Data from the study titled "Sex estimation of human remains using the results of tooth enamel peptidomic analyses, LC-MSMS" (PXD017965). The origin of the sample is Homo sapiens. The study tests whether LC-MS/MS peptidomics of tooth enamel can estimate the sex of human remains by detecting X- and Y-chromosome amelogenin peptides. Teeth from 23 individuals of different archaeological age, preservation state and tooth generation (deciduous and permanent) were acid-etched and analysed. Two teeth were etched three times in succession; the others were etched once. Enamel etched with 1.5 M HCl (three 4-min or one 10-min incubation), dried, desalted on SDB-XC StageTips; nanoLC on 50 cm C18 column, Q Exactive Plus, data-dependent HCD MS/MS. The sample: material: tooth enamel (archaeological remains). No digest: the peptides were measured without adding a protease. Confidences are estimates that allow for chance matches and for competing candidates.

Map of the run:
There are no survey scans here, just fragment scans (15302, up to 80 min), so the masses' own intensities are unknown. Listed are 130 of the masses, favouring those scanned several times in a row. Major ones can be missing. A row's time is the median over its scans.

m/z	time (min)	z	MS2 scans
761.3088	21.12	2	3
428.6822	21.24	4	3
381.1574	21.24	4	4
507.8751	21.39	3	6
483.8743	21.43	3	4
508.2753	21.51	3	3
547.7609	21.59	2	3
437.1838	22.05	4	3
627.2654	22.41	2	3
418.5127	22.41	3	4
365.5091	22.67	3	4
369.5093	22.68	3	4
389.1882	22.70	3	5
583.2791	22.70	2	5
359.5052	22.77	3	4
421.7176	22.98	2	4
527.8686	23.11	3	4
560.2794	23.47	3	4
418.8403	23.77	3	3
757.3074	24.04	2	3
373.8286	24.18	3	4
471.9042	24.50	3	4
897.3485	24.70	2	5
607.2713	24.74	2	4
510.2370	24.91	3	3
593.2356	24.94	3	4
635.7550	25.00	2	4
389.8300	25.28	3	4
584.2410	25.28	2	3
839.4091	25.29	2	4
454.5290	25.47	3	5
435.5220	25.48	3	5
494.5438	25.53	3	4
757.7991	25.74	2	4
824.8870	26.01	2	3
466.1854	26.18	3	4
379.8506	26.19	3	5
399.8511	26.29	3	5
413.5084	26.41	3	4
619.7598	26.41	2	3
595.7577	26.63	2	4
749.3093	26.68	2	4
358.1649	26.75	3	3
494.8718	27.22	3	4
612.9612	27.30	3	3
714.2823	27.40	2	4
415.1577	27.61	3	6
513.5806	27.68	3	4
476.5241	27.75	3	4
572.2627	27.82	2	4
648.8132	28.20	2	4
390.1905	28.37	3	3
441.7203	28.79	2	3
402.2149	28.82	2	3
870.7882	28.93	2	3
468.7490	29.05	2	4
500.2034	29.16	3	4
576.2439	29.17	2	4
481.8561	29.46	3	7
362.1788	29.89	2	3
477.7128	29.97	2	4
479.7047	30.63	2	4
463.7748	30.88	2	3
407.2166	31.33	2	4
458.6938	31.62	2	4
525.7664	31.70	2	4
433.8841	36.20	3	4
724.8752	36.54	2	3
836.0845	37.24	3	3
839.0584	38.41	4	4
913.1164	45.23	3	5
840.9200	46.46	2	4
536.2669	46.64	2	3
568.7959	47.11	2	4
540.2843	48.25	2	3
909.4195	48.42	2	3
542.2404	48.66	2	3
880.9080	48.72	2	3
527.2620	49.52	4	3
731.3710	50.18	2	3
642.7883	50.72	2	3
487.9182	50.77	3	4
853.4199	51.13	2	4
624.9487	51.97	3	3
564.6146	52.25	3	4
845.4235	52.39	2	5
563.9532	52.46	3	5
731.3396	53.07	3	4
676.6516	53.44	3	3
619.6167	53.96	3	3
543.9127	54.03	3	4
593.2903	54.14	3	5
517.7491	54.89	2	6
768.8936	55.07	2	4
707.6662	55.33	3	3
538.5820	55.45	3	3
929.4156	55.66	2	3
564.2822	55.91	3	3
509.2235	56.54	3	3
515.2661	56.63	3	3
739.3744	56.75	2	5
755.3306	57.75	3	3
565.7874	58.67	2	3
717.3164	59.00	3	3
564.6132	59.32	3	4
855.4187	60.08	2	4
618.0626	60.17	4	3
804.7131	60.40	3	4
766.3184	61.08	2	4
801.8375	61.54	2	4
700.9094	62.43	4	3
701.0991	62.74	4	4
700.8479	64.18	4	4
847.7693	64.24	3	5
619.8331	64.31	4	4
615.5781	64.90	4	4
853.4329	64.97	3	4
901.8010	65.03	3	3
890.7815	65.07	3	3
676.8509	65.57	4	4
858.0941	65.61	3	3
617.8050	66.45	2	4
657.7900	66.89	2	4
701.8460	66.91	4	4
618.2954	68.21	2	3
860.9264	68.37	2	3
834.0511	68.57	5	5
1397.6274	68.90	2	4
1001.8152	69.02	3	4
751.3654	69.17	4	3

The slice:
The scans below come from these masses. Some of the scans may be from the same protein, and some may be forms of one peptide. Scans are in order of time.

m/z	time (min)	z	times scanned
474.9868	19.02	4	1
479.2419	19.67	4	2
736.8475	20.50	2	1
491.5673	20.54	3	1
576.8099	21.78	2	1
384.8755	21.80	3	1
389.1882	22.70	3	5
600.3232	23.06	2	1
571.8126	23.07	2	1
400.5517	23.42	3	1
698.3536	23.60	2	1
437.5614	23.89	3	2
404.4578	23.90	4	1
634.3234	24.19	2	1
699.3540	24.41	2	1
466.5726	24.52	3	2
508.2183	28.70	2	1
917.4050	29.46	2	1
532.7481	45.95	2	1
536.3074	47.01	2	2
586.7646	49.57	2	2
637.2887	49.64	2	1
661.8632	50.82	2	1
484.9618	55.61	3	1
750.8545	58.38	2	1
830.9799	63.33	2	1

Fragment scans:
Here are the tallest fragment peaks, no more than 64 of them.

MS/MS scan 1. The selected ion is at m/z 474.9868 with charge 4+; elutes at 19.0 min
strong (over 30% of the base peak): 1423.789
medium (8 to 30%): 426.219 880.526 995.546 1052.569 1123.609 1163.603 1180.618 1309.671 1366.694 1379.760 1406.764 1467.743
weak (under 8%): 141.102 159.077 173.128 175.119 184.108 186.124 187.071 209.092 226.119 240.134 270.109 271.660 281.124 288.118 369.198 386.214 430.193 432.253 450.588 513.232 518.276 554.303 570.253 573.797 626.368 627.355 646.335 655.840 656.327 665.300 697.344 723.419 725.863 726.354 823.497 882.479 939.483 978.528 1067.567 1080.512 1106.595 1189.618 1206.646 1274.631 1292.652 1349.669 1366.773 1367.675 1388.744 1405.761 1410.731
Top hit: DKGETGEQGDRGIKGHRG
Est. probability: 0.99
Protein: Collagen alpha-1(I) chain (COL1A1, P02452)
Assigned peaks: {"internal TG": 159.077, "internal KG": 186.124, "internal GE": 187.071, "b2-18": 226.119, "internal GET-18": 270.109, "internal GET": 288.118, "y3": 369.198, "y4": 426.219, "b4": 430.193, "y8-17^2+": 432.253, "b5-18": 513.232, "y10-17^2+": 518.276, "b6-18": 570.253, "y12-18^2+": 646.335, "y14-17^2+": 725.863, "y8": 880.526, "y9-17": 978.528, "y9": 995.546, "y10": 1052.569, "y11-17": 1163.603, "y11": 1180.618, "y12-17": 1292.652, "y12": 1309.671, "y13-17": 1349.669, "y13": 1366.694, "y14": 1467.743}

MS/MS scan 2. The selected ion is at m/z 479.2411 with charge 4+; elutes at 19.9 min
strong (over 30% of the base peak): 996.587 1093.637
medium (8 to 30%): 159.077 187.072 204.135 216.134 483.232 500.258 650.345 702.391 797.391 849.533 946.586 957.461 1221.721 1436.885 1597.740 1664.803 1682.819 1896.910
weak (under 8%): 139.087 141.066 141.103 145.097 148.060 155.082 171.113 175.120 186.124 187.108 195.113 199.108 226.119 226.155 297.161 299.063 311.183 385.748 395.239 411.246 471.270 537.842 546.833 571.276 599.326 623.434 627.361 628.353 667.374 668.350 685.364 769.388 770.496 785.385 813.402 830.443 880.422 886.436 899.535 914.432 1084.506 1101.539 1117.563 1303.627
Top hit: GPRGDKGETGEQGDRGIKG
Est. probability: 0.99
Protein: Collagen alpha-1(I) chain (COL1A1, P02452)
Assigned peaks: {"b2": 155.082, "y2-18": 186.124, "y2-17": 187.108, "y2": 204.135, "b6-18^2+": 297.161, "b3": 311.183, "b5": 483.232, "y6-18": 627.361, "b7-18": 650.345, "b7": 668.350, "y7-17": 685.364, "y7": 702.391, "b8": 797.391, "y8": 830.443, "b11": 1084.506, "y11": 1117.563, "y13": 1303.627, "b16": 1597.740}

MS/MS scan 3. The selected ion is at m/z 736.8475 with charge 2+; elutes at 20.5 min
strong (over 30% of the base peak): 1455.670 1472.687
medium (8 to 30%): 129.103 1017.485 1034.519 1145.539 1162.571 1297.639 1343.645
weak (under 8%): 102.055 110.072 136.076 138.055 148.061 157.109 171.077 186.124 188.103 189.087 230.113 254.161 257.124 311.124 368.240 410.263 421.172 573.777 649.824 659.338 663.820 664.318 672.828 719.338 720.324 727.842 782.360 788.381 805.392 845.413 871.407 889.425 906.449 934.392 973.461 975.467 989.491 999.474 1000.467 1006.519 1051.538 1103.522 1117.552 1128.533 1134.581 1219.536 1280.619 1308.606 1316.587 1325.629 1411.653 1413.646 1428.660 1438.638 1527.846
Top hit: RPREHETQQYE
Est. probability: 0.99
Protein: Ameloblastin (AMBN, Q9NP70)
Assigned peaks: {"imm(E)": 102.055, "imm(H)": 110.072, "imm(Y)": 136.076, "y1": 148.061, "b2": 254.161, "y2": 311.124, "b3": 410.263, "y3-18": 421.172, "b5-17": 659.338, "parent-18^2+": 727.842, "b6-17": 788.381, "b7-17": 889.425, "b7": 906.449, "y7": 934.392, "a8": 1006.519, "b8-17": 1017.485, "b8": 1034.519, "a9": 1134.581, "b9-17": 1145.539, "b9": 1162.571, "y9": 1219.536, "a10": 1297.639, "b10-17": 1308.606, "y10": 1316.587, "b10": 1325.629, "parent": 1472.687}

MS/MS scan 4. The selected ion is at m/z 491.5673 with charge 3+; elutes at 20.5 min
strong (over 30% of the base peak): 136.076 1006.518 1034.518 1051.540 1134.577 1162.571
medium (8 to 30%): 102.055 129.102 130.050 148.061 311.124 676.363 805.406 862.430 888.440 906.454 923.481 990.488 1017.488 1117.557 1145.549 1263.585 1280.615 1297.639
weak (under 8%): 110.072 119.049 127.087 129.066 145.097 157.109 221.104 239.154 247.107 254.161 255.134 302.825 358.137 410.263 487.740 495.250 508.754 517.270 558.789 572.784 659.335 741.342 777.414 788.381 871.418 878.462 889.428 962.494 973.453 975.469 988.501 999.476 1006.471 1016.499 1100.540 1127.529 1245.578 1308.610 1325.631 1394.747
Same neutral mass as scan 3, in a different charge state and at about the same time. Recurring here: that scan's b2, b3, b7, b8, b9, b10, y1 and y2.
Top hit: RPREHETQQYE
Est. probability: 0.99
Protein: Ameloblastin (AMBN, Q9NP70)
Assigned peaks: {"imm(E)": 102.055, "imm(H)": 110.072, "y1-18": 130.050, "imm(Y)": 136.076, "y1": 148.061, "b2": 254.161, "y2": 311.124, "b3": 410.263, "b8-18^2+": 508.754, "b9-18^2+": 572.784, "b5-17": 659.335, "b5": 676.363, "a6": 777.414, "b6-17": 788.381, "b6": 805.406, "a7": 878.462, "b7-18": 888.440, "b7-17": 889.428, "b7": 906.454, "a8": 1006.518, "b8-18": 1016.499, "b8-17": 1017.488, "b8": 1034.518, "a9": 1134.577, "b9-17": 1145.549, "b9": 1162.571, "a10": 1297.639, "b10-17": 1308.610, "b10": 1325.631}

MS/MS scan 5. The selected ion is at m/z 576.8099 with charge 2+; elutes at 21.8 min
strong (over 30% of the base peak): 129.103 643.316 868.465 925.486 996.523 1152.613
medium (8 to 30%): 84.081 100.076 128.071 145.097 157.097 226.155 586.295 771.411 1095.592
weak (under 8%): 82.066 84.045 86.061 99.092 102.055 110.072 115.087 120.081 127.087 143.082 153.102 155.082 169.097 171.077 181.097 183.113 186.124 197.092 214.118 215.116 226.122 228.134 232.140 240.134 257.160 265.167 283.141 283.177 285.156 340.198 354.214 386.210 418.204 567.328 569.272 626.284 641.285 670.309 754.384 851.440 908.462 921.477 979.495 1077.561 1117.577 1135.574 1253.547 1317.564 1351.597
Top hit: GVAGPKGPAGERG
Est. probability: 0.99
Protein: Collagen alpha-1(I) chain (COL1A1, P02452)
Assigned peaks: {"imm(E-18)": 84.045, "imm(K-17)": 84.081, "imm(E)": 102.055, "internal GP-28": 127.087, "a2": 129.103, "internal GP": 155.082, "b2": 157.097, "internal PA": 169.097, "internal KG": 186.124, "y2-17": 215.116, "internal PK": 226.155, "b3": 228.134, "y2": 232.140, "a4": 257.160, "internal GPAG": 283.141, "internal GPK": 283.177, "b4": 285.156, "internal GPKG": 340.198, "internal AGPK": 354.214, "y8^2+": 386.210, "y4": 418.204, "b7": 567.328, "y6-17": 569.272, "y6": 586.295, "y7-17": 626.284, "y7": 643.316, "y8-17": 754.384, "y8": 771.411, "y9-17": 851.440, "y9": 868.465, "y10-17": 908.462, "b11": 921.477, "y10": 925.486, "y11-17": 979.495, "y11": 996.523, "y12": 1095.592, "parent": 1152.613}

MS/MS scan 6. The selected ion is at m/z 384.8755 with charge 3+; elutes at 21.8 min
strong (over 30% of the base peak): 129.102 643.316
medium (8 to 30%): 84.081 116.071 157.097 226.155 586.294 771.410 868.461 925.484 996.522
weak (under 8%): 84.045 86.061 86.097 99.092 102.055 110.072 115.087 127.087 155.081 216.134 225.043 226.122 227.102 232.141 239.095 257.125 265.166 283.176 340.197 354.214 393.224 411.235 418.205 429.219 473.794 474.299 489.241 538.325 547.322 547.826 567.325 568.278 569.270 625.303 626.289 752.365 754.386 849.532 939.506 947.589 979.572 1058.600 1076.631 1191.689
Same neutral mass as scan 5, at another charge and at about the same time. Recurring here: that scan's y2, y4, y6, y7, y8, y9, y10 and y11.
Top hit: GVAGPKGPAGERG
Est. probability: 0.99
Protein: Collagen alpha-1(I) chain (COL1A1, P02452)
Assigned peaks: {"imm(E-18)": 84.045, "imm(K-17)": 84.081, "imm(E)": 102.055, "internal GP-28": 127.087, "a2": 129.102, "internal GP": 155.081, "b2": 157.097, "internal PK": 226.155, "y2": 232.141, "internal GPK": 283.176, "internal GPKG": 340.197, "internal AGPK": 354.214, "y4": 418.205, "y5": 489.241, "b7": 567.325, "y6-18": 568.278, "y6-17": 569.270, "y6": 586.294, "y7-18": 625.303, "y7-17": 626.289, "y7": 643.316, "y8-17": 754.386, "y8": 771.410, "y9": 868.461, "y10": 925.484, "y11": 996.522}

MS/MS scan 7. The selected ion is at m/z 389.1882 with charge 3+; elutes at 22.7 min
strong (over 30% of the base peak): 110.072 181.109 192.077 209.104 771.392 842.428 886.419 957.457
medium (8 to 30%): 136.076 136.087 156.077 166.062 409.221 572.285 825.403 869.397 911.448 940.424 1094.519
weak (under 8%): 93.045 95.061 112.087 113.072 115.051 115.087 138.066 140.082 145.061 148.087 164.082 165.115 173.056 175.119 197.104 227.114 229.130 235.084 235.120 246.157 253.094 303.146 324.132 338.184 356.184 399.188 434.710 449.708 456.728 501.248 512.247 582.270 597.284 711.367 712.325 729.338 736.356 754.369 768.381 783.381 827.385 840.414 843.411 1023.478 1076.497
Top hit: AHDGGRYYRA
Est. probability: 0.99
Protein: Collagen alpha-1(I) chain (COL1A1, P02452)
Assigned peaks: {"imm(H)": 110.072, "imm(R-17)": 112.087, "internal GG": 115.051, "imm(Y)": 136.076, "internal DG-28": 145.061, "internal DG": 173.056, "a2": 181.109, "b2": 209.104, "y2-17": 229.130, "y2": 246.157, "internal HD": 253.094, "b3": 324.132, "y5-17^2+": 356.184, "y3": 409.221, "y4": 572.285, "y5-17": 711.367, "y6-17": 768.381, "y7-17": 825.403, "y7": 842.428, "y8-17": 940.424, "y8": 957.457, "b9": 1076.497, "y9": 1094.519}

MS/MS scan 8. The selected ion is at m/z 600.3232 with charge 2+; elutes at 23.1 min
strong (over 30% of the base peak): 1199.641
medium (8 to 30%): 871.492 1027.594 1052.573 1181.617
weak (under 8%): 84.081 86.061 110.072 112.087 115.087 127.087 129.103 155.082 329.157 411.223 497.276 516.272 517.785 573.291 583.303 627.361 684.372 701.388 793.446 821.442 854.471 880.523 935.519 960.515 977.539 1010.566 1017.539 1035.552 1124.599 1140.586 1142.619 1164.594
Top hit: GDRGIKGHRGF
Est. probability: 0.99
Protein: Collagen alpha-1(I) chain (COL1A1, P02452)
Assigned peaks: {"imm(K-17)": 84.081, "imm(H)": 110.072, "imm(R-17)": 112.087, "b3": 329.157, "b8^2+": 411.223, "y4": 516.272, "b10^2+": 517.785, "y5": 573.291, "b6": 627.361, "b7": 684.372, "y6": 701.388, "a8": 793.446, "b8": 821.442, "y8-17": 854.471, "y8": 871.492, "b9-17": 960.515, "b9": 977.539, "y9-17": 1010.566, "b10-17": 1017.539, "y9": 1027.594, "y10-18": 1124.599, "y10": 1142.619, "parent": 1199.641}

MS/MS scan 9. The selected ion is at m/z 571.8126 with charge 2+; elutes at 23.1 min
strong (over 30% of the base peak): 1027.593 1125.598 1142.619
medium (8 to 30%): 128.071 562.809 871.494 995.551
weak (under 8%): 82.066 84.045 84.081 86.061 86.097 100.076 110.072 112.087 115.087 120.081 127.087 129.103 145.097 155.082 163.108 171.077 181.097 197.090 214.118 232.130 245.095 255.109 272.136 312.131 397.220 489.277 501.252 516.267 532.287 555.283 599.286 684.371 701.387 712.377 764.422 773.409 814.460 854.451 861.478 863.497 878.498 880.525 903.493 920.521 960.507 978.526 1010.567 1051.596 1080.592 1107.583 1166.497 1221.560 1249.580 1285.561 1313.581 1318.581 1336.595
Against scan 8, this peptide measures about 57.02 Da lighter. Recurring here: that scan's y4, y6, y8 and y9. Shifted by that mass, divided by the ion's charge: scan 8's b3 to 272.136 (b2 here), b8 to 764.422 (b7 here), b9 to 920.521 (b8 here), b10^2+ to 489.277 (b9^2+ here).
Top hit: DRGIKGHRGF
Est. probability: 0.99
Protein: Collagen alpha-1(I) chain (COL1A1, P02452)
Assigned peaks: {"imm(K-17)": 84.081, "imm(L/I)": 86.097, "imm(H)": 110.072, "imm(R-17)": 112.087, "imm(F)": 120.081, "b2-17": 255.109, "b2": 272.136, "b3-17": 312.131, "b9^2+": 489.277, "y4": 516.267, "parent-18^2+": 562.809, "y6": 701.387, "b7": 764.422, "y8": 871.494, "b8-17": 903.493, "b8": 920.521, "b9-17": 960.507, "y9-17": 1010.567, "y9": 1027.593, "parent": 1142.619}

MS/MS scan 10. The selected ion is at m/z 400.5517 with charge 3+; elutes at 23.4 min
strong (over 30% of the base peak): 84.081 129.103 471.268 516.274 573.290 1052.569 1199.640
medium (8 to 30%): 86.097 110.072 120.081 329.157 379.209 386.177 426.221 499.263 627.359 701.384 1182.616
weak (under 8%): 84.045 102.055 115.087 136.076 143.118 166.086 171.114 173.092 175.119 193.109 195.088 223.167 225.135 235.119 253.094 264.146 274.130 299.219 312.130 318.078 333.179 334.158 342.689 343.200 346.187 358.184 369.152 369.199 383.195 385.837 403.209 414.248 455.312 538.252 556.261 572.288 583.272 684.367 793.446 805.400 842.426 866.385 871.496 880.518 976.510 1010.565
The same neutral mass as scan 8, in a different charge state and at about the same time. Recurring here: scan 8's b3, b6, y4, y5, y6 and y8.
Top hit: GDRGIKGHRGF
Est. probability: 0.99
Protein: Collagen alpha-1(I) chain (COL1A1, P02452)
Assigned peaks: {"imm(K-17)": 84.081, "imm(L/I)": 86.097, "imm(H)": 110.072, "imm(F)": 120.081, "internal GI-28": 143.118, "y1": 166.086, "internal GI": 171.114, "internal GH": 195.088, "b3-17": 312.130, "b3": 329.157, "b7^2+": 342.689, "y9^3+": 343.200, "a4": 358.184, "b4-17": 369.152, "y3": 379.209, "b4": 386.177, "internal RGIK": 455.312, "a5": 471.268, "b5": 499.263, "y4": 516.274, "y5-17": 556.261, "y5": 573.290, "b6": 627.359, "y6": 701.384, "y8": 871.496, "y9-17": 1010.565, "parent": 1199.640}

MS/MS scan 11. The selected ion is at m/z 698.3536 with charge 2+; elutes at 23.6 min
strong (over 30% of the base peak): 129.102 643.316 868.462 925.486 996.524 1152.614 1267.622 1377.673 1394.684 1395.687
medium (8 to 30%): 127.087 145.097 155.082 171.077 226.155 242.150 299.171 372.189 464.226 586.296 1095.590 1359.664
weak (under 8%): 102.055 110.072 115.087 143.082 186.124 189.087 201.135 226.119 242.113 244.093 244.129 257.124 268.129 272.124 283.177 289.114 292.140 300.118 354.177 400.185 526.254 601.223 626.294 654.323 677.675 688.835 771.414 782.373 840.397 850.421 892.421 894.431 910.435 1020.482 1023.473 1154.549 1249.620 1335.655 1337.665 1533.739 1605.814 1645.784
Compared with scan 5, this peptide measures about 243.09 Da heavier. Recurring here: scan 5's y6, y7, y8, y9, y10, y11 and y12. Moved by the same mass: scan 5's b2 to 400.185 (b5 here).
Top hit: GADGVAGPKGPAGERG
Est. probability: 0.99
Protein: Collagen alpha-1(I) chain (COL1A1, P02452)
Assigned peaks: {"imm(E)": 102.055, "internal AGP": 226.119, "b3": 244.093, "internal DGV": 272.124, "internal GPK": 283.177, "a5": 372.189, "b5": 400.185, "y6": 586.296, "y7-17": 626.294, "y7": 643.316, "y8": 771.414, "y9": 868.462, "y10": 925.486, "y11": 996.524, "y12": 1095.590, "y13": 1152.614, "y14-18": 1249.620}

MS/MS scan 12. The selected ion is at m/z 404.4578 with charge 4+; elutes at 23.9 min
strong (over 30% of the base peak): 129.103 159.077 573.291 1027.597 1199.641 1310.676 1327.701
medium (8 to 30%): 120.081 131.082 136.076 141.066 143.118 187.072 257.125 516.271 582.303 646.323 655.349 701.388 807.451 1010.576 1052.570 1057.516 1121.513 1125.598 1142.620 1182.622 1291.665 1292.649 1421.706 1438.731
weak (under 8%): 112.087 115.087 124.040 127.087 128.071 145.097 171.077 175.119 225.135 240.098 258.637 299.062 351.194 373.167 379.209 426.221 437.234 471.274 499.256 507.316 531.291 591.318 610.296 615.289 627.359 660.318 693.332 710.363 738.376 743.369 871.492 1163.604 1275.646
Compared with scan 10, the neutral mass is about 415.17 Da heavier. Recurring here: that scan's y3, y4, y5, y6 and y8.
Top hit: TGEQGDRGIKGHRGF
Est. probability: 0.99
Protein: Collagen alpha-1(I) chain (COL1A1, P02452)
Assigned peaks: {"imm(R-17)": 112.087, "imm(F)": 120.081, "a2": 131.082, "b2-18": 141.066, "b2": 159.077, "internal GE": 187.072, "y4^2+": 258.637, "y6^2+": 351.194, "y3": 379.209, "y4": 516.271, "y5": 573.291, "y11-18^2+": 591.318, "b12-17^2+": 610.296, "y12-18^2+": 655.349, "y6": 701.388, "y8": 871.492, "y9-17": 1010.576, "y9": 1027.597, "y10-17": 1125.598, "y10": 1142.620, "y11-17": 1182.622, "y11": 1199.641, "y12-17": 1310.676, "y12": 1327.701, "y13-18": 1438.731}

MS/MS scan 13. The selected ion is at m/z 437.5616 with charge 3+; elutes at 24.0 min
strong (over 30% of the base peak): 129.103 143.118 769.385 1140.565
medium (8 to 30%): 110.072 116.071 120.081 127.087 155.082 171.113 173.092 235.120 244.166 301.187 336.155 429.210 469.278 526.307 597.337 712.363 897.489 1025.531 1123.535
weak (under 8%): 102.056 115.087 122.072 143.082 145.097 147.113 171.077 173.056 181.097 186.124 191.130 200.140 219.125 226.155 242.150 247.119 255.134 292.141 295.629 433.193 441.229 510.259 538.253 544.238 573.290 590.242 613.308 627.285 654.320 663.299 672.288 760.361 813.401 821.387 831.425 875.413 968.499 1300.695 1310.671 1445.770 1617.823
Top hit: GLDGAKGDAGPAGPK
Est. probability: 0.99
Protein: Collagen alpha-1(I) chain (COL1A1, P02452)
Assigned peaks: {"internal GP-28": 127.087, "y1-18": 129.103, "a2": 143.118, "y1": 147.113, "internal GP": 155.082, "b2": 171.113, "internal DG": 173.056, "internal KG": 186.124, "internal AK": 200.140, "y2-18": 226.155, "y2": 244.166, "y3": 301.187, "y5": 469.278, "y7": 597.337, "y8": 712.363, "y9": 769.385, "y12": 1025.531, "y13-17": 1123.535, "y13": 1140.565, "parent": 1310.671}

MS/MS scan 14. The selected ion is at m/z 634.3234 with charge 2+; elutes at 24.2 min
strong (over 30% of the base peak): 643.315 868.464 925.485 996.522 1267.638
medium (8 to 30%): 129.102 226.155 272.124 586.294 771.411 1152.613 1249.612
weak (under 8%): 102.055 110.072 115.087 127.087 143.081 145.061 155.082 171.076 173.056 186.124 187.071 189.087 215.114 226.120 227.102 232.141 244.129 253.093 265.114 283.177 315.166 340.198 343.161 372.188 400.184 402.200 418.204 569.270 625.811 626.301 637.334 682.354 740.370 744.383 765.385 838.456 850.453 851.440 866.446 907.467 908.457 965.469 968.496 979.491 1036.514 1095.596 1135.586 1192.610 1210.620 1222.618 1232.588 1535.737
Against scan 5, the neutral mass is about 115.03 Da heavier. Shared peaks include scan 5's y4, y6, y7, y8, y9, y10, y11 and y12. Shifted by that mass: scan 5's b2 to 272.124 (b3 here), b3 to 343.161 (b4 here), b4 to 400.184 (b5 here), b7 to 682.354 (b8 here), b11 to 1036.514 (b12 here).
Top hit: DGVAGPKGPAGERG
Est. probability: 0.99
Protein: Collagen alpha-1(I) chain (COL1A1, P02452)
Assigned peaks: {"imm(E)": 102.055, "internal GP-28": 127.087, "a2": 145.061, "internal GP": 155.082, "b2": 173.056, "internal KG": 186.124, "internal GE": 187.071, "y2-17": 215.114, "internal AGP": 226.120, "internal PK": 226.155, "y2": 232.141, "a3": 244.129, "b3": 272.124, "internal GPK": 283.177, "a4": 315.166, "internal GPKG": 340.198, "b4": 343.161, "a5": 372.188, "b5": 400.184, "y4": 418.204, "y6-17": 569.270, "y6": 586.294, "parent-17^2+": 625.811, "y7": 643.315, "b8": 682.354, "y8": 771.411, "y9-17": 851.440, "y9": 868.464, "b11": 907.467, "y10-17": 908.457, "y10": 925.485, "y11-17": 979.491, "y11": 996.522, "b12": 1036.514, "y12": 1095.596, "y13-17": 1135.586, "y13": 1152.613, "b13": 1192.610, "parent": 1267.638}

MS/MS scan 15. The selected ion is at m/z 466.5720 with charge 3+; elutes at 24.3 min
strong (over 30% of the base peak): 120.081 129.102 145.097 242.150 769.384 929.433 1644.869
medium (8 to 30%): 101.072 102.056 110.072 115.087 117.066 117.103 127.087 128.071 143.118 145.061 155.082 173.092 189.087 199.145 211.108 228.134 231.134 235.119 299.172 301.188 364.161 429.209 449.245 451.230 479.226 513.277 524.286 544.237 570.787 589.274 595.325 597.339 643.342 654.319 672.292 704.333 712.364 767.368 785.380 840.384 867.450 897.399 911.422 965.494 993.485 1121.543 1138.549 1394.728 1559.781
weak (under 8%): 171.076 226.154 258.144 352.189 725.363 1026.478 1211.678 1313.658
Against scan 13, the neutral mass is about 87.03 Da heavier. Recurring here: that scan's y3, y7, y8 and y9. Moved by the same mass: scan 13's b2 to 258.144 (b3 here).
Top hit: SGLDGAKGDAGPAGPK
Est. probability: 0.99
Protein: Collagen alpha-1(I) chain (COL1A1, P02452)
Assigned peaks: {"a2": 117.066, "y1-18": 129.102, "b2": 145.061, "y2-18": 226.154, "b3": 258.144, "y7^2+": 299.172, "y3": 301.188, "y10^2+": 449.245, "y12^2+": 513.277, "y13^2+": 570.787, "y7": 597.339, "y8": 712.364, "y9": 769.384, "b11-18": 911.422, "b11": 929.433, "b12": 1026.478}

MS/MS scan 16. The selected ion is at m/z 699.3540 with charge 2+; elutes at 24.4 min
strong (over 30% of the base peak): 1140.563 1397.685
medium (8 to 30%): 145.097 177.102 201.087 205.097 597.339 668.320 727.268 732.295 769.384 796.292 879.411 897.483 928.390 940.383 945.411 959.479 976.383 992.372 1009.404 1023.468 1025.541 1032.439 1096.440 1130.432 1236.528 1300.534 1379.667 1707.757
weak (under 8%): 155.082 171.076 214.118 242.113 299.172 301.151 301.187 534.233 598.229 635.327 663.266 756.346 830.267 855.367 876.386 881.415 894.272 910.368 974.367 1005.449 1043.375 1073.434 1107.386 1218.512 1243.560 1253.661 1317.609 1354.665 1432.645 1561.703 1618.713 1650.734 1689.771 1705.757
Same neutral mass as scan 15, at another charge and at about the same time. Shared peaks include scan 15's y3, y7 and y9.
Top hit: SGLDGAKGDAGPAGPK
Est. probability: 0.90
Protein: Collagen alpha-1(I) chain (COL1A1, P02452)
Assigned peaks: {"y3": 301.187, "y7": 597.339, "y9": 769.384, "y10": 897.483, "y12": 1025.541, "y13": 1140.563, "y14": 1253.661}

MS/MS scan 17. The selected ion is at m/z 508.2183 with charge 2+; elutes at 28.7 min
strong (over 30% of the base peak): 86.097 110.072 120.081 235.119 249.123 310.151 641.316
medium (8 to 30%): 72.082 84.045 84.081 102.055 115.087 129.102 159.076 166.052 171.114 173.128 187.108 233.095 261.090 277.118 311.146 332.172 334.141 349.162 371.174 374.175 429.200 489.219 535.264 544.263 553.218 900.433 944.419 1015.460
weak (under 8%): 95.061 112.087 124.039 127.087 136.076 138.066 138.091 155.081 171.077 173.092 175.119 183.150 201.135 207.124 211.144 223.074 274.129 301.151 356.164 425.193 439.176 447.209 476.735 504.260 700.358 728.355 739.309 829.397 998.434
Top hit: FEGM(+15.99)PHNPA
Est. probability: 0.98
Protein: Ameloblastin (AMBN, Q9NP70)
Assigned peaks: {"imm(E-18)": 84.045, "imm(E)": 102.055, "imm(H)": 110.072, "imm(F)": 120.081, "y2": 187.108, "a2": 249.123, "b2": 277.118, "y3": 301.151, "b3": 334.141, "internal PHN": 349.162, "internal GM(+15.99)PH": 439.176, "y5": 535.264}

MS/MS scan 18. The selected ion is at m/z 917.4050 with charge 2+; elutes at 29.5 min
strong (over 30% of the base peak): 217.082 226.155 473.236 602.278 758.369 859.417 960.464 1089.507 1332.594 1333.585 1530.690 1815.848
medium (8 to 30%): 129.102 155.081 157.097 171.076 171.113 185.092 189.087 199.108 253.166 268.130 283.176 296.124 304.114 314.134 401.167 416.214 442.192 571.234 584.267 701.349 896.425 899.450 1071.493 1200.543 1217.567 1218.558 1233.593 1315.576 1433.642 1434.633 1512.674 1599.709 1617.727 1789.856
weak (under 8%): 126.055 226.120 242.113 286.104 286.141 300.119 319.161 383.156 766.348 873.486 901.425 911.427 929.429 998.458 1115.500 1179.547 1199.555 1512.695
Top hit: SESPTDQETTGVEGPKGD
Est. probability: 0.99
Protein: Collagen alpha-1(I) chain (COL1A1, P02452)
Assigned peaks: {"internal GV-28": 129.102, "internal GP": 155.081, "internal GV": 157.097, "internal PT-28": 171.113, "internal SP": 185.092, "a2": 189.087, "internal PT": 199.108, "b2": 217.082, "internal PK": 226.155, "internal SPT-18": 268.130, "internal GPK": 283.176, "b3-18": 286.104, "internal SPT": 286.141, "internal ESP-18": 296.124, "b3": 304.114, "internal ESP": 314.134, "y3": 319.161, "b4-18": 383.156, "b4": 401.167, "y4": 416.214, "internal PTDQ": 442.192, "y5": 473.236, "internal PTDQE": 571.234, "y6-18": 584.267, "y6": 602.278, "y7": 701.349, "y8": 758.369, "y9": 859.417, "y10": 960.464, "y11-18": 1071.493, "y11": 1089.507, "y12-18": 1199.555, "y12-17": 1200.543, "y12": 1217.567, "y13-17": 1315.576, "y13": 1332.594, "y14": 1433.642, "y14 iso1": 1434.633, "y15-18": 1512.674, "y15": 1530.690, "y16-18": 1599.709, "y16": 1617.727}

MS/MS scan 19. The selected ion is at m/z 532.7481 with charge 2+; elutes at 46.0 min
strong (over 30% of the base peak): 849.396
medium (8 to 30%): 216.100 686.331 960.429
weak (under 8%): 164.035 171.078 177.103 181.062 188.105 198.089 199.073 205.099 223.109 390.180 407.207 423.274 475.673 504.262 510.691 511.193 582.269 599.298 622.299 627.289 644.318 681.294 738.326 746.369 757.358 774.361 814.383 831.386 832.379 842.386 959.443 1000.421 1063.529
Top hit: SQYSRYGFG
Est. probability: 0.90
Protein: Ameloblastin (AMBN, Q9NP70)
Assigned peaks: {"a2": 188.105, "b2-18": 198.089, "b2-17": 199.073, "y2-18": 205.099, "b2": 216.100, "y2": 223.109, "internal YSR": 407.207, "y5-17": 582.269, "y5": 599.298, "b5": 622.299, "y6": 686.331, "y7-18": 831.386, "b7": 842.386, "y7": 849.396, "y8-18": 959.443, "y8-17": 960.429}

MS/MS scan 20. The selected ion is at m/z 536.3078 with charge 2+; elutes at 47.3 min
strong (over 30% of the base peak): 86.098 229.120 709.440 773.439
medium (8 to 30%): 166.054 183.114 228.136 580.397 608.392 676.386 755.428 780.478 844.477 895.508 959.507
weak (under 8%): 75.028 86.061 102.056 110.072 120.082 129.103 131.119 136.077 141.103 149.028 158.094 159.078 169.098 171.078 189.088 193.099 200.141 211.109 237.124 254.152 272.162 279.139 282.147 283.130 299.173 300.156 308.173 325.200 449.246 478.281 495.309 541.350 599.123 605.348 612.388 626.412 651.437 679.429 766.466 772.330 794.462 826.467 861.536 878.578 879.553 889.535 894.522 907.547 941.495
Top hit: LNAPARLGIM(+15.99)
Est. probability: 0.90
Protein: Ameloblastin (AMBN, Q9NP70)
Assigned peaks: {"imm(L/I)": 86.098, "y1-64": 102.056, "internal AP-28": 141.103, "y1": 166.054, "internal AP": 169.098, "a2": 200.141, "b2-17": 211.109, "b2": 228.136, "y3-64": 272.162, "y2": 279.139, "b3-17": 282.147, "b3": 299.173, "internal PAR": 325.200, "y4": 449.246, "internal PARLG": 495.309, "y5-64": 541.350, "y5": 605.348, "internal PARLGI": 608.392, "y6-64": 612.388, "y6": 676.386, "y7-64": 709.440, "y7": 773.439, "y8-64": 780.478, "y8": 844.477, "b9-17": 889.535, "y9-64": 894.522, "y9-17": 941.495}

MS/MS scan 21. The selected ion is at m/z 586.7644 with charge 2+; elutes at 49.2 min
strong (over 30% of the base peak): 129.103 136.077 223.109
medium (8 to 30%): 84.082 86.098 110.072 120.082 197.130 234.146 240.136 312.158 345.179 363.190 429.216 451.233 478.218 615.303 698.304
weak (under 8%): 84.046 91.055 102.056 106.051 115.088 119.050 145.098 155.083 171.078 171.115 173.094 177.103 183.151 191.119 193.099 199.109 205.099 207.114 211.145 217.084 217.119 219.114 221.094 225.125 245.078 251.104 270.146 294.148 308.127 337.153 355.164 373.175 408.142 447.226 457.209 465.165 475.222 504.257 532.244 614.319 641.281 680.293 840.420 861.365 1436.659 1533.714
Top hit: (-17.03)-QLSYGYDEKS
Est. probability: 0.90
Protein: Collagen alpha-1(I) chain (COL1A1, P02452)
Assigned peaks: {"a1": 84.046, "imm(K-17)": 84.082, "imm(L/I)": 86.098, "imm(E)": 102.056, "y1": 106.051, "imm(Y)": 136.077, "internal YG-28": 193.099, "a2": 197.130, "b2-18": 207.114, "internal DE-28": 217.084, "y2-17": 217.119, "internal YG": 221.094, "internal SY-28": 223.109, "b2": 225.125, "y2": 234.146, "internal DE": 245.078, "internal SY": 251.104, "b3-18": 294.148, "internal SYG": 308.127, "b3": 312.158, "y3-18": 345.179, "internal DEK-18": 355.164, "y3": 363.190, "internal DEK": 373.175, "internal YDE": 408.142, "a4": 447.226, "b4-18": 457.209, "internal GYDE": 465.165, "b4": 475.222, "y4": 478.218, "b5": 532.244, "y5": 641.281, "y6-18": 680.293, "y6": 698.304, "y7": 861.365}

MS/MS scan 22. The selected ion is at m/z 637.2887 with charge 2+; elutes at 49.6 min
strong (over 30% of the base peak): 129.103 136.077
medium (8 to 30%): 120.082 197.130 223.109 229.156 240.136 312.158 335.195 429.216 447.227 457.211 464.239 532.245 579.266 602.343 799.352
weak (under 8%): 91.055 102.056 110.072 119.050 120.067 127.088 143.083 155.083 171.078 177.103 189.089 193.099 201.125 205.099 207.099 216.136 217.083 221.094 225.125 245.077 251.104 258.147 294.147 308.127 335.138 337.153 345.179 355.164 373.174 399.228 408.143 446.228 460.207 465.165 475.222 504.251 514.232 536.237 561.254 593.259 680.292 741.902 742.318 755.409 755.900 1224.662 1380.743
Against scan 21, this peptide measures about 101.05 Da heavier. Shared peaks include that scan's b2, b3, b4 and b5. Moved by the same mass: that scan's y1 to 207.099 (y2 here), y2 to 335.195 (y3 here), y3 to 464.239 (y4 here), y4 to 579.266 (y5 here), y6 to 799.352 (y7 here).
Top hit: (-17.03)-QLSYGYDEKST
Est. probability: 0.90
Protein: Collagen alpha-1(I) chain (COL1A1, P02452)
Assigned peaks: {"y1-18": 102.056, "y1": 120.067, "imm(Y)": 136.077, "y2-18": 189.089, "internal YG-28": 193.099, "a2": 197.130, "internal LS": 201.125, "y2": 207.099, "internal KS": 216.136, "internal DE-28": 217.083, "internal YG": 221.094, "internal SY-28": 223.109, "b2": 225.125, "internal EK-18": 240.136, "internal DE": 245.077, "internal SY": 251.104, "internal EK": 258.147, "b3-18": 294.147, "internal SYG": 308.127, "b3": 312.158, "y3": 335.195, "internal EKS": 345.179, "internal DEK-18": 355.164, "internal DEK": 373.174, "internal YDE": 408.143, "y4-18": 446.228, "a4": 447.227, "b4-18": 457.211, "internal DEKS": 460.207, "y4": 464.239, "internal GYDE": 465.165, "b4": 475.222, "a5": 504.251, "b5-18": 514.232, "b5": 532.245, "internal YDEK": 536.237, "y5-18": 561.254, "y5": 579.266, "y7": 799.352}

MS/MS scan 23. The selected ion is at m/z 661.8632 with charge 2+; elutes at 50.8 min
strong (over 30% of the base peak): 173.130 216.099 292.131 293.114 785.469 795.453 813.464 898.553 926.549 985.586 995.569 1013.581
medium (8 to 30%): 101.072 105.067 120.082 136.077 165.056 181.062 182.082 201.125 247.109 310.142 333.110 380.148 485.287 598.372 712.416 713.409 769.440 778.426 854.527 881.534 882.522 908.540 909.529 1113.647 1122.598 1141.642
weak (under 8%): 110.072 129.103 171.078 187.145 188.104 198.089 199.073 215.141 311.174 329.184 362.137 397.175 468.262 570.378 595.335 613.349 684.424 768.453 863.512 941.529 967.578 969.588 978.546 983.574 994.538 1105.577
Top hit: SLQRLNTLSQY
Est. probability: 0.90
Protein: Ameloblastin (AMBN, Q9NP70)
Assigned peaks: {"imm(Q)": 101.072, "imm(Y)": 136.077, "a2": 173.130, "y1": 182.082, "internal TL-28": 187.145, "internal NT-28": 188.104, "internal NT-18": 198.089, "b2": 201.125, "internal TL": 215.141, "internal NT": 216.099, "y2-18": 292.131, "y2-17": 293.114, "y2": 310.142, "b3-18": 311.174, "b3": 329.184, "y3-17": 380.148, "y3": 397.175, "b4-17": 468.262, "b4": 485.287, "a5": 570.378, "b5": 598.372, "a6": 684.424, "b6": 712.416, "a7": 785.469, "b7-18": 795.453, "b7": 813.464, "a8": 898.553, "b8-18": 908.540, "b8-17": 909.529, "b8": 926.549, "a9": 985.586, "y8": 994.538, "b9-18": 995.569, "b9": 1013.581, "y9-17": 1105.577, "a10": 1113.647, "y9": 1122.598, "b10": 1141.642}

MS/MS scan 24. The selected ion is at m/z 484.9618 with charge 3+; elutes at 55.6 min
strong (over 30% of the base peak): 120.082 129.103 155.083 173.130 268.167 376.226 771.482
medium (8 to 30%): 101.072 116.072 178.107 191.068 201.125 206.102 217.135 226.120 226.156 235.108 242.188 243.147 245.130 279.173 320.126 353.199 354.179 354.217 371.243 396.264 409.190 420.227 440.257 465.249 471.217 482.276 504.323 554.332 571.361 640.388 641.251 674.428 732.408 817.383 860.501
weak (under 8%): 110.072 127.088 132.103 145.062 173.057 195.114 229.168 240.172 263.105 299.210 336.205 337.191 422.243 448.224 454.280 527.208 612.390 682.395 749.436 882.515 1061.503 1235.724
Top hit: SLKPQQPGLKPFL
Est. probability: 0.90
Protein: Ameloblastin (AMBN, Q9NP70)
Assigned peaks: {"imm(Q)": 101.072, "imm(F)": 120.082, "y1": 132.103, "a2": 173.130, "b2": 201.125, "internal PGL": 268.167, "y2": 279.173, "internal GLK": 299.210, "internal PQQ": 354.179, "internal KPQ": 354.217, "y3": 376.226, "internal PGLK": 396.264, "internal KPQQ": 482.276, "y4": 504.323, "b5": 554.332, "internal PGLKPF": 640.388, "y6": 674.428, "b6": 682.395, "y7": 771.482, "y8-17": 882.515, "y11-17": 1235.724}

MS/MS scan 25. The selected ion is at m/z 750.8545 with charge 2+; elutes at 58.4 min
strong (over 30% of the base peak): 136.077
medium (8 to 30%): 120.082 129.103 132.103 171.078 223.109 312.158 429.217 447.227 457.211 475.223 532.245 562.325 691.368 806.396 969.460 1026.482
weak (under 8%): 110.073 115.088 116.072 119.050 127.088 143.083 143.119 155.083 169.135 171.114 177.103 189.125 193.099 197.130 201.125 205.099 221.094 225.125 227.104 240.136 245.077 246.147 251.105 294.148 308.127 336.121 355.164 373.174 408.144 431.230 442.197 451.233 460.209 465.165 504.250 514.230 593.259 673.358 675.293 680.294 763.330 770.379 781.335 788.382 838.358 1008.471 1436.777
Compared with scan 22, the neutral mass is about 227.13 Da heavier. The peaks in common include that scan's b2, b3, b4 and b5. Moved by the same mass: that scan's y3 to 562.325 (y6 here), y4 to 691.368 (y7 here), y5 to 806.396 (y8 here), y7 to 1026.482 (y10 here).
Top hit: (-17.03)-QLSYGYDEKSTGGI
Est. probability: 0.90
Protein: Collagen alpha-1(I) chain (COL1A1, P02452)
Assigned peaks: {"y1": 132.103, "imm(Y)": 136.077, "y2-18": 171.114, "y2": 189.125, "internal YG-28": 193.099, "a2": 197.130, "internal LS": 201.125, "internal YG": 221.094, "internal SY-28": 223.109, "b2": 225.125, "internal DE": 245.077, "y3": 246.147, "internal SY": 251.105, "b3-18": 294.148, "internal SYG": 308.127, "b3": 312.158, "internal GYD": 336.121, "internal DEK-18": 355.164, "internal DEK": 373.174, "internal YDE": 408.144, "a4": 447.227, "b4-18": 457.211, "internal DEKS": 460.209, "internal GYDE": 465.165, "b4": 475.223, "a5": 504.250, "b5-18": 514.230, "b5": 532.245, "y6": 562.325, "y7-18": 673.358, "y7": 691.368, "y8-18": 788.382, "y8": 806.396, "y9": 969.460, "y10-18": 1008.471, "y10": 1026.482}

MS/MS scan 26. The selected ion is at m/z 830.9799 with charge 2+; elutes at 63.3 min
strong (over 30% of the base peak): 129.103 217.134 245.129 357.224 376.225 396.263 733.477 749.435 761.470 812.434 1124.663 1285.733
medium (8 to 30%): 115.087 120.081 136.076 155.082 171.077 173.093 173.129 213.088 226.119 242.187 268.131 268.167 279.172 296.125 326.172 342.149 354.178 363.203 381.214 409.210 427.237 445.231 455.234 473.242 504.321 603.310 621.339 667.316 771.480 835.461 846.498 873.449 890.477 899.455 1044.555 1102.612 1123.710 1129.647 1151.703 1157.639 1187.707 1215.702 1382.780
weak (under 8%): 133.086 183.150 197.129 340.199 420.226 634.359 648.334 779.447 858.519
Against scan 24, this peptide measures about 208.08 Da heavier. Shared peaks include scan 24's y2, y3, y4 and y7. Shifted by that mass: that scan's b2 to 409.210 (b4 here), b6 to 890.477 (b8 here).
Top hit: (-17.03)-QPSLKPQQPGLKPFL
Est. probability: 0.99
Protein: Ameloblastin (AMBN, Q9NP70)
Assigned peaks: {"imm(F)": 120.081, "a3": 268.131, "internal PGL": 268.167, "y2": 279.172, "b3": 296.125, "internal PQQ": 354.178, "y3": 376.225, "a4": 381.214, "internal PGLK": 396.263, "b4": 409.210, "y4": 504.321, "internal PQQPGL": 621.339, "b6": 634.359, "y7": 771.480, "b8-17": 873.449, "b8": 890.477, "b10": 1044.555, "a11": 1129.647, "b11": 1157.639, "b12": 1285.733, "b13": 1382.780}

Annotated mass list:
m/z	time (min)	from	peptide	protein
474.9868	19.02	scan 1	DKGETGEQGDRGIKGHRG	COL1A1
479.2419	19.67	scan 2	GPRGDKGETGEQGDRGIKG	COL1A1
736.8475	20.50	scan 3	RPREHETQQYE	AMBN
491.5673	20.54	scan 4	RPREHETQQYE	AMBN
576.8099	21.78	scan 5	GVAGPKGPAGERG	COL1A1
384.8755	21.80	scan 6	GVAGPKGPAGERG	COL1A1
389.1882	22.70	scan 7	AHDGGRYYRA	COL1A1
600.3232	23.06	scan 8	GDRGIKGHRGF	COL1A1
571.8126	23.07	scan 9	DRGIKGHRGF	COL1A1
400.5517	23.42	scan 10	GDRGIKGHRGF	COL1A1
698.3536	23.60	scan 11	GADGVAGPKGPAGERG	COL1A1
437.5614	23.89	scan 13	GLDGAKGDAGPAGPK	COL1A1
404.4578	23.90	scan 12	TGEQGDRGIKGHRGF	COL1A1
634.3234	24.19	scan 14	DGVAGPKGPAGERG	COL1A1
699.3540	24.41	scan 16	SGLDGAKGDAGPAGPK	COL1A1
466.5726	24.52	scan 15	SGLDGAKGDAGPAGPK	COL1A1
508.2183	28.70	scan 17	FEGM(+15.99)PHNPA	AMBN
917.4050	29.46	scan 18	SESPTDQETTGVEGPKGD	COL1A1
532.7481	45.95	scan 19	SQYSRYGFG	AMBN
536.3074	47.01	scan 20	LNAPARLGIM(+15.99)	AMBN
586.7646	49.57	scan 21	(-17.03)-QLSYGYDEKS	COL1A1
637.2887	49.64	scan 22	(-17.03)-QLSYGYDEKST	COL1A1
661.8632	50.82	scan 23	SLQRLNTLSQY	AMBN
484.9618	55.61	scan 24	SLKPQQPGLKPFL	AMBN
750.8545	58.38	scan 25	(-17.03)-QLSYGYDEKSTGGI	COL1A1
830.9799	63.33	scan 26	(-17.03)-QPSLKPQQPGLKPFL	AMBN

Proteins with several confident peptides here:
- Scans 1, 2, 5, 6, 7, 8, 9, 10, 11, 12, 13, 14, 15, 16, 18, 21, 22 and 25: 15 peptides of Collagen alpha-1(I) chain (COL1A1, P02452). These scans cover residues 99-116, 162-175, 271-286, 497-512, 1091-1113 and 1209-1218 of its 1464 residues.
- Scans 3, 4, 17, 19, 20, 23, 24 and 26: 7 peptides of Ameloblastin (AMBN, Q9NP70). These scans cover residues 52-68, 90-100, 113-127, 251-260 and 289-297 of its 447 residues.